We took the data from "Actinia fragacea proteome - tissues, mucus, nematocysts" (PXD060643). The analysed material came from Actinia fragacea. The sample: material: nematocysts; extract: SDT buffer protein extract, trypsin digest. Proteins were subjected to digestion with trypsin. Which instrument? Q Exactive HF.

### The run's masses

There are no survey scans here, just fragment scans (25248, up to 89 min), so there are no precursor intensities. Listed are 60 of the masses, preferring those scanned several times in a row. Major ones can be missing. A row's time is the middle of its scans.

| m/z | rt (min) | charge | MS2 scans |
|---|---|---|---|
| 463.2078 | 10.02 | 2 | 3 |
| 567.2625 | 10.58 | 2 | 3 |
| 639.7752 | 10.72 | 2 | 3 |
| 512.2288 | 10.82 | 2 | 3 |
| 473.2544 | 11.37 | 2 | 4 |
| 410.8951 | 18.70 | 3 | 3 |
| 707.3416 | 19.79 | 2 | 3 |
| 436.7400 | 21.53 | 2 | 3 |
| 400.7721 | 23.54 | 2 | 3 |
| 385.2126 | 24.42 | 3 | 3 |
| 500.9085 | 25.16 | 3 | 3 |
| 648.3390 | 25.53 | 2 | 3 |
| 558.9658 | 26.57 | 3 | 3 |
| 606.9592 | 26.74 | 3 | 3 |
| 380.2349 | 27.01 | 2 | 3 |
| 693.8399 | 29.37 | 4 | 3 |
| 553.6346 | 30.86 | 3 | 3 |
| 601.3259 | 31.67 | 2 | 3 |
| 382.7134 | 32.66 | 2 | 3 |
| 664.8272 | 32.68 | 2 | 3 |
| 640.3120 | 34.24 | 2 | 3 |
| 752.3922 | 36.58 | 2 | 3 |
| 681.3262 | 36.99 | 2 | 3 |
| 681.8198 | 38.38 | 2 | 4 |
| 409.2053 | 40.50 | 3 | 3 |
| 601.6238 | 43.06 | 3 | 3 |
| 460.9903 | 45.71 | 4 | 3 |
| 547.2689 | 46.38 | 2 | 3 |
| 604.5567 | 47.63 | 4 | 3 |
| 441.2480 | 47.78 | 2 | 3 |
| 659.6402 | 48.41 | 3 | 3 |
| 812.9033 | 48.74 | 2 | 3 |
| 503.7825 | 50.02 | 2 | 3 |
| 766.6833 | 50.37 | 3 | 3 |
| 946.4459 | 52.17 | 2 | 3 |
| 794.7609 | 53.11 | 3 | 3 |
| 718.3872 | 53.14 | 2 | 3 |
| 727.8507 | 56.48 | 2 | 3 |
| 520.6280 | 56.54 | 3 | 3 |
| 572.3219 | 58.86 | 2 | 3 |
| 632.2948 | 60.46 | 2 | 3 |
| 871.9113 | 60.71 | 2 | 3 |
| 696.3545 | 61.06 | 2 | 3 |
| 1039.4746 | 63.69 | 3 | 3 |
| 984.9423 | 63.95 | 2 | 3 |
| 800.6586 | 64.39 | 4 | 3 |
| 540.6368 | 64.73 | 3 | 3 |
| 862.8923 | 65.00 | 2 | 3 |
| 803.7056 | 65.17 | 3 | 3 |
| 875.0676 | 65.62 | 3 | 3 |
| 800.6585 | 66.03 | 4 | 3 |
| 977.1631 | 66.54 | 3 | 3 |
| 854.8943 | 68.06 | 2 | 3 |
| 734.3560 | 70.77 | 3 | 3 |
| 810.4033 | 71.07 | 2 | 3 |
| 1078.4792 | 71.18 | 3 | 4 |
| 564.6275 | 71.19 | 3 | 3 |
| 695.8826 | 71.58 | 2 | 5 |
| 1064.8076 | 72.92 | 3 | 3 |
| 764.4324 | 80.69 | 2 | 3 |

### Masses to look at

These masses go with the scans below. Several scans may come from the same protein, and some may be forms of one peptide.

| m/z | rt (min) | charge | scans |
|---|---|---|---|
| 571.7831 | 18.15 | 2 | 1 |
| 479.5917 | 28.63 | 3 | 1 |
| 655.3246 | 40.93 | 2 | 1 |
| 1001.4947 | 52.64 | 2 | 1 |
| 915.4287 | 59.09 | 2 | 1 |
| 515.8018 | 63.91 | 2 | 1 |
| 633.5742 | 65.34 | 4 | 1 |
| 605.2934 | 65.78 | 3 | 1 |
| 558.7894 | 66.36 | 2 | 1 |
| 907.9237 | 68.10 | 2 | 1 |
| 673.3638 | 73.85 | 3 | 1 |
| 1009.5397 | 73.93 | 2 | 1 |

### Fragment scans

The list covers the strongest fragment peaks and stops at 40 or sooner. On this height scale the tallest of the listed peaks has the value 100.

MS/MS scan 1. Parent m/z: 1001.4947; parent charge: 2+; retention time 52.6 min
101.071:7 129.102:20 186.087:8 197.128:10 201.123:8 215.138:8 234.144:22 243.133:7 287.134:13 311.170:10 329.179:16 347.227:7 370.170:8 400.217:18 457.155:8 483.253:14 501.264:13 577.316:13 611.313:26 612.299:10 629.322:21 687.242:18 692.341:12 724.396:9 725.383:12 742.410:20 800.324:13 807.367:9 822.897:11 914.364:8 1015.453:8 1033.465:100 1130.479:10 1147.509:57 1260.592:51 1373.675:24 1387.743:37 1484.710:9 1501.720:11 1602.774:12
Matched peaks:
1373.675 → y12
1602.774 → y15 +AAS
329.179 → b3 +LQS
400.217 → b4 +A
629.322 → b7 +AAS
1484.710 → b15
129.102 → y1-H2O
311.170 → b3-H2O
611.313 → b7-H2O
612.299 → b7-NH3
287.134 → internal QSA
101.071 → imm Q
Possible sequences: {"LQSAAASANDVEDLVEQNK": "45%", "none of these": "55%"}

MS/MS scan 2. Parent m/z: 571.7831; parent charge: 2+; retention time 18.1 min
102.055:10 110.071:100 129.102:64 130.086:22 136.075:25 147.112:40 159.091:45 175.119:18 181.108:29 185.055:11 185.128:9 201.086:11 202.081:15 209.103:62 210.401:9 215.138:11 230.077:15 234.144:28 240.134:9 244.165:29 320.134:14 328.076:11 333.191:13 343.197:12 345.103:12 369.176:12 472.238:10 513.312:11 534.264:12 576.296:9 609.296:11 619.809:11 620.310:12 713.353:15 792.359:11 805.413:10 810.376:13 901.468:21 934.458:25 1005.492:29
Matched peaks:
147.112 → y1 +K
333.191 → y2 +W
534.264 → y4 +SN
805.413 → y7 +GTL
934.458 → y8 +E
1005.492 → y9 +A
209.103 → b2 +HA
609.296 → b6
810.376 → b8 +SN
129.102 → y1-H2O
130.086 → y1-NH3
320.134 → b3-H2O
792.359 → b8-H2O
181.108 → a2
201.086 → internal AE
202.081 → internal SN
215.138 → internal TL
102.055 → imm E
110.071 → imm H
159.091 → imm W
Possible sequences: {"HAEGTLSNWK": "99%"}

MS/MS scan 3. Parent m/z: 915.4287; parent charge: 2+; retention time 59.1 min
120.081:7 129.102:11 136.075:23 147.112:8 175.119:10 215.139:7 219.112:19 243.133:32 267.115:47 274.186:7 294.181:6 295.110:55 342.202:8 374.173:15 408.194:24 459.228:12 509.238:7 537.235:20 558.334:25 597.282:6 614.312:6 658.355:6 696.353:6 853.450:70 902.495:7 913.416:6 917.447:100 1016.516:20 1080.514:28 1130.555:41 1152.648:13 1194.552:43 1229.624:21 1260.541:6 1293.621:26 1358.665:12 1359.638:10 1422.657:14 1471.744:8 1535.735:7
Matched peaks:
175.119 → y1 +R
274.186 → y2 +V
558.334 → y5 +NGI
917.447 → y8 +PM(ox)D
459.228 → y8^2
1080.514 → y9 +Y
1194.552 → y10 +N
1293.621 → y11 +V
1422.657 → y12 +E
1535.735 → y13 +L
295.110 → b2 +YM
408.194 → b3 +L
537.235 → b4 +E
913.416 → b7 +VNY
853.450 → y8-CH4SO
1016.516 → y9-CH4SO
1130.555 → y10-CH4SO
1229.624 → y11-CH4SO
1358.665 → y12-CH4SO
1471.744 → y13-CH4SO
267.115 → a2
509.238 → a4
215.139 → internal LE-CO
243.133 → internal LE
342.202 → internal LEV
374.173 → internal MLE
136.075 → imm Y
Possible sequences: {"YMLEVNYPM(ox)DNGIVR": "99%"}

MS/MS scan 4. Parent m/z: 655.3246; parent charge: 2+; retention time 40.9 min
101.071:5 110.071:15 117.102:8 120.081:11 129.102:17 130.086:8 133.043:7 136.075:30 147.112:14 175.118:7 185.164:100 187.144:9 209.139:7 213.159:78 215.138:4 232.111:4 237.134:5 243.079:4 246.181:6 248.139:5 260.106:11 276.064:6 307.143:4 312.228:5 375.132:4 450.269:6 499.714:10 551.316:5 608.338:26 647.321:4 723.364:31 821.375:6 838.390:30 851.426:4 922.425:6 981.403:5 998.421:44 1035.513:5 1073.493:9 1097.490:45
Matched peaks:
147.112 → y1 +K
246.181 → y2 +V
450.269 → y4 +GF
551.316 → y5 +T
608.338 → y6 +G
723.364 → y7 +N(deam)
838.390 → y8 +D
998.421 → y9 +C(cam)
499.714 → y9^2
1097.490 → y10 +V
213.159 → b2 +VI
312.228 → b3 +V
129.102 → y1-H2O
130.086 → y1-NH3
981.403 → y9-NH3
185.164 → a2
232.111 → internal VC(cam)-CO
260.106 → internal VC(cam)
276.064 → internal C(cam)D
375.132 → internal VC(cam)D
120.081 → imm F
133.043 → imm C(cam)
Possible sequences: {"VIVC(cam)DN(deam)GTGFVK": "99%"}

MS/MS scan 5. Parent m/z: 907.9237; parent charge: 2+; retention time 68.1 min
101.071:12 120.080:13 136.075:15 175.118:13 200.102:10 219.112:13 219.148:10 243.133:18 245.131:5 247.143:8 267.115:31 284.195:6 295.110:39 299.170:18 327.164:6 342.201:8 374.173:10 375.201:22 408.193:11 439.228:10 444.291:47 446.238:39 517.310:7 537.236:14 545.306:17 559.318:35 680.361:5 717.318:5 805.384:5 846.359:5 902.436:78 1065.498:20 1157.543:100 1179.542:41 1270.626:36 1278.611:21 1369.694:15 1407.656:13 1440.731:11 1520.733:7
Against scan 3, this peptide measures about 15.01 Da lighter. Shared peaks include scan 3's b2, b3, b4 and y1. Shifted by that mass: scan 3's y8 to 902.436, y9 to 1065.498, y10 to 1179.542, y11 to 1278.611, y12 to 1407.656.
Matched peaks:
175.118 → y1 +R
444.291 → y4 +GIV
559.318 → y5 +N(deam)
805.384 → y7 +MD
902.436 → y8 +P
1065.498 → y9 +Y
1179.542 → y10 +N
1278.611 → y11 +V
1407.656 → y12 +E
1520.733 → y13 +L
295.110 → b2 +YM
408.193 → b3 +L
537.236 → b4 +E
267.115 → a2
243.133 → internal LE
245.131 → internal ML
342.201 → internal LEV
374.173 → internal MLE
136.075 → imm Y
Possible sequences: {"YMLEVNYPMDN(deam)GIVR": "99%"}

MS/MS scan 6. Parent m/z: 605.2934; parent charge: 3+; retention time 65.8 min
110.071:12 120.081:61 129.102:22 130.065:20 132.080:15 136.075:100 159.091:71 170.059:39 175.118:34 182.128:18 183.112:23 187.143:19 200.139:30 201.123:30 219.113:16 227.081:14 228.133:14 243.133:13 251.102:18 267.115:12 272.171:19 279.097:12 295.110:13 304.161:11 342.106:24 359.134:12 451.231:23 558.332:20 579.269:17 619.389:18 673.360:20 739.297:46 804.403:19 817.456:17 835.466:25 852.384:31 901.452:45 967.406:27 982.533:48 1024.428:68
Compared with scan 5, the neutral mass is about 0.97 Da lighter. Recurring here: scan 5's b2 and y1. Shifted by that mass: scan 5's y5 to 558.332, y7 to 804.403, y8 to 901.452.
Matched peaks:
175.118 → y1 +R
558.332 → y5
673.360 → y6 +D
804.403 → y7 +M
901.452 → y8 +P
451.231 → y8^2
295.110 → b2 +YM
267.115 → a2
136.075 → imm Y
Possible sequences: {"YMLEVNYPMDNGIVR": "90%"}

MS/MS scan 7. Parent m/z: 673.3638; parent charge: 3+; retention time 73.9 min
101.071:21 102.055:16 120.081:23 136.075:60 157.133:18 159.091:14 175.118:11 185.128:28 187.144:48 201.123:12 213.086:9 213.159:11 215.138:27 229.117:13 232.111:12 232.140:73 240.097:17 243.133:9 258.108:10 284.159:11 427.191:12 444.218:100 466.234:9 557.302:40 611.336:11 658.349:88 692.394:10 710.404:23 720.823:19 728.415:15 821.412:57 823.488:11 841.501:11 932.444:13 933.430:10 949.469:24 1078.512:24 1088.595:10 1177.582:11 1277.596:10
Matched peaks:
175.118 → y1 +R
232.140 → y2 +G
444.218 → y4 +PD
557.302 → y5 +L
658.349 → y6 +T
821.412 → y7 +Y
949.469 → y8 +Q
1078.512 → y9 +E
1177.582 → y10 +V
185.128 → b2 +LA
728.415 → b7
841.501 → b8 +L
427.191 → y4-NH3
932.444 → y8-NH3
466.234 → y8-H2O^2
611.336 → b6-H2O
710.404 → b7-H2O
823.488 → b8-H2O
157.133 → a2
187.144 → internal TL-CO
201.123 → internal TV
213.086 → internal PD
213.159 → internal VL
215.138 → internal TL
229.117 → internal VE
240.097 → internal EQ-H2O
243.133 → internal IE
258.108 → internal EQ
101.071 → imm Q
102.055 → imm E
136.075 → imm Y
Possible sequences: {"LAIETTVLVEQYTLPDGR": "99%"}

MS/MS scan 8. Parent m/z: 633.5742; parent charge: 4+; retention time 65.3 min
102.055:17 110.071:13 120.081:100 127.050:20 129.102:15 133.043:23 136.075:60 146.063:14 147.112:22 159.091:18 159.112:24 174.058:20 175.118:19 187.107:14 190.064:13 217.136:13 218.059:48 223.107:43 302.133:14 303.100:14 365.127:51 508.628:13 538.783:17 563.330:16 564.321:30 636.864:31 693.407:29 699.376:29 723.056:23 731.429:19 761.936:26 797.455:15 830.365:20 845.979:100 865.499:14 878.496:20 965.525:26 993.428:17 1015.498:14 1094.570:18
Matched peaks:
175.118 → y1 +R
563.330 → y10^2
636.864 → y11^2 +F
693.407 → y12^2 +I
761.936 → y13^2 +H
797.455 → y14^2 +A
845.979 → y15^2 +P
564.321 → y15^3
699.376 → y19^3
723.056 → y20^3 +A
218.059 → b2 +C(cam)G
365.127 → b3 +F
133.043 → a1
190.064 → a2
110.071 → imm H
120.081 → imm F
Possible sequences: {"C(cam)GFAGSNFPAHIFPSMVGRPIIR": "90%"}

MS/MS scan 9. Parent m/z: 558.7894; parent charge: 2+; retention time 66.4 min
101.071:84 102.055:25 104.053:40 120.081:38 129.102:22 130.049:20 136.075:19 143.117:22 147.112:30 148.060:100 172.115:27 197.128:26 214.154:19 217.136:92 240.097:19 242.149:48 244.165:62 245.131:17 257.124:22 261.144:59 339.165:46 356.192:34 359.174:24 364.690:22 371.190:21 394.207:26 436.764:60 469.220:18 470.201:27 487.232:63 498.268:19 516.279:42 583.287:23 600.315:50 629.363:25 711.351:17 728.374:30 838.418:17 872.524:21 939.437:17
Matched peaks:
148.060 → y1 +E
261.144 → y2 +L
242.149 → b2 +QL
356.192 → b3 +N
487.232 → b4 +M
600.315 → b5 +L
728.374 → b6 +Q
130.049 → y1-H2O
371.190 → y3-H2O
339.165 → b3-NH3
469.220 → b4-H2O
470.201 → b4-NH3
583.287 → b5-NH3
711.351 → b6-NH3
838.418 → b7-H2O
101.071 → a1
214.154 → a2
217.136 → internal ML-CO
245.131 → internal ML
257.124 → internal QQ
359.174 → internal LNM
102.055 → imm E
104.053 → imm M
Possible sequences: {"QLNMLQQLE": "99%"}

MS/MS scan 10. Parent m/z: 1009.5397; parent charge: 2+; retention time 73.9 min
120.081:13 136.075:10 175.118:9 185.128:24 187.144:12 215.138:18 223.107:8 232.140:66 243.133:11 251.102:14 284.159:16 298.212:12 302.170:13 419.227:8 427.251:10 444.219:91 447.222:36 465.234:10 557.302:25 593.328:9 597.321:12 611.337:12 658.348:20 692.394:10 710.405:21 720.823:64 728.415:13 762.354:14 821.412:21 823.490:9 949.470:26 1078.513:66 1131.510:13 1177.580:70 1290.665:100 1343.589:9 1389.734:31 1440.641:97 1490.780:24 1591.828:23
Same neutral mass as scan 7, in a different charge state and at about the same time. The peaks in common include scan 7's y2, y4, y5, y6, y7, y8, y9 and y10.
Matched peaks:
175.118 → y1 +R
232.140 → y2 +G
444.219 → y4 +PD
557.302 → y5 +L
658.348 → y6 +T
821.412 → y7 +Y
949.470 → y8 +Q
1078.513 → y9 +E
1177.580 → y10 +V
1290.665 → y11 +L
1389.734 → y12 +V
1490.780 → y13 +T
1591.828 → y14 +T
185.128 → b2 +LA
298.212 → b3 +I
427.251 → b4 +E
728.415 → b7 +TTV
611.337 → b6-H2O
710.405 → b7-H2O
823.490 → b8-H2O
187.144 → internal TL-CO
215.138 → internal TL
243.133 → internal IE
284.159 → internal TTV-H2O
302.170 → internal TTV
136.075 → imm Y
Possible sequences: {"LAIETTVLVEQYTLPDGR": "99%"}

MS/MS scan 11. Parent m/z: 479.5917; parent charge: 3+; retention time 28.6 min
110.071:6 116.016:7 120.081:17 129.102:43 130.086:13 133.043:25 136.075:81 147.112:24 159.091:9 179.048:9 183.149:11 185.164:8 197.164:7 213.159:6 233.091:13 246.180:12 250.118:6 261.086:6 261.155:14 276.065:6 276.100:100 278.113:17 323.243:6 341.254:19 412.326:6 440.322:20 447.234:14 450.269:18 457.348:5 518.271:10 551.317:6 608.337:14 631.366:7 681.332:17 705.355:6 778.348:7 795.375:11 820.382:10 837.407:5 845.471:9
Compared with scan 4, this peptide measures about 127.12 Da heavier. Recurring here: that scan's y1, y2, y4, y5 and y6.
Matched peaks:
147.112 → y1 +K
246.180 → y2 +V
450.269 → y4 +GF
551.317 → y5 +T
608.337 → y6 +G
837.407 → y8 +DN
341.254 → b3 +KVI
440.322 → b4 +V
129.102 → y1-H2O
130.086 → y1-NH3
705.355 → y7-NH3
820.382 → y8-NH3
323.243 → b3-H2O
412.326 → a4
120.081 → imm F
133.043 → imm C(cam)
Possible sequences: {"KVIVC(cam)DNGTGFVK": "99%"}

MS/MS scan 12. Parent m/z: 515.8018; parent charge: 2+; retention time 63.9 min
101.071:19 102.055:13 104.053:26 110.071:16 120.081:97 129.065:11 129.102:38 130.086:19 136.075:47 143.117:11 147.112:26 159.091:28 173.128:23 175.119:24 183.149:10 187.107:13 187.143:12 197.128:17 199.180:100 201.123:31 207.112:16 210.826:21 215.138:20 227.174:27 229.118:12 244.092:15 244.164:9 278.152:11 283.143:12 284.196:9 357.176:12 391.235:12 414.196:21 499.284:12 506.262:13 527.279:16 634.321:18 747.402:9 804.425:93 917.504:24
Matched peaks:
147.112 → y1 +K
278.152 → y2 +M
391.235 → y3 +L
506.262 → y4 +D
634.321 → y5 +Q
747.402 → y6 +I
804.425 → y7 +G
917.504 → y8 +L
227.174 → b2 +IL
284.196 → b3 +G
129.102 → y1-H2O
130.086 → y1-NH3
199.180 → a2
201.123 → internal DL-CO
229.118 → internal DL
244.092 → internal QD
357.176 → internal IQD
414.196 → internal GIQD
101.071 → imm Q
104.053 → imm M
Possible sequences: {"ILGIQDLMK": "99%"}

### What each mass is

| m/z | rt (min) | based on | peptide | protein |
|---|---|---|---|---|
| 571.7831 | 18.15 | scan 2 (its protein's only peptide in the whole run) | HAEGTLSNWK | Cytochrome c oxidase subunit (A0A6P8HS29) (rests on one peptide) |
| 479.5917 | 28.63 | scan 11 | KVIVC(cam)DNGTGFVK | Actin-related protein 2 (A0A6P8HB76) |
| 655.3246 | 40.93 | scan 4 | VIVC(cam)DN(deam)GTGFVK | Actin-related protein 2 (A0A6P8HB76) |
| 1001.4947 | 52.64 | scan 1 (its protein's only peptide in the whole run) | LQSAAASANDVEDLVEQNK (only a guess) | Uncharacterized protein LOC116287111 (A0A6P8HAT0), if the peptide is right (rests on one peptide) |
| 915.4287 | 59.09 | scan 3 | YMLEVNYPM(ox)DNGIVR | Actin-related protein 2 (A0A6P8HB76) |
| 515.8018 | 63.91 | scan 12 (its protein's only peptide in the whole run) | ILGIQDLMK | Lysine-specific histone demethylase (A0A6P8ILW4) (rests on one peptide) |
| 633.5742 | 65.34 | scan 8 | C(cam)GFAGSNFPAHIFPSMVGRPIIR | Actin-related protein 2 (A0A6P8HB76) |
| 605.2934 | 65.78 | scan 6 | YMLEVNYPMDNGIVR | Actin-related protein 2 (A0A6P8HB76) |
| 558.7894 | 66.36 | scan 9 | QLNMLQQLE | AP complex subunit sigma (A0A6P8H2M8) |
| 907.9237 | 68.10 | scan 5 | YMLEVNYPMDN(deam)GIVR | Actin-related protein 2 (A0A6P8HB76) |
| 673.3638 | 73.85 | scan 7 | LAIETTVLVEQYTLPDGR | Actin-related protein 2 (A0A6P8HB76) |
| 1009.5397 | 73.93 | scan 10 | LAIETTVLVEQYTLPDGR | Actin-related protein 2 (A0A6P8HB76) |

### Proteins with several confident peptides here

- Scans 3, 4, 5, 6, 7, 8, 10 and 11: 5 peptides of Actin-related protein 2 (LOC116289565, A0A6P8HB76, Actinia tenebrosa). These scans cover residues 7-42, 66-80 and 233-250 of its 394 residues.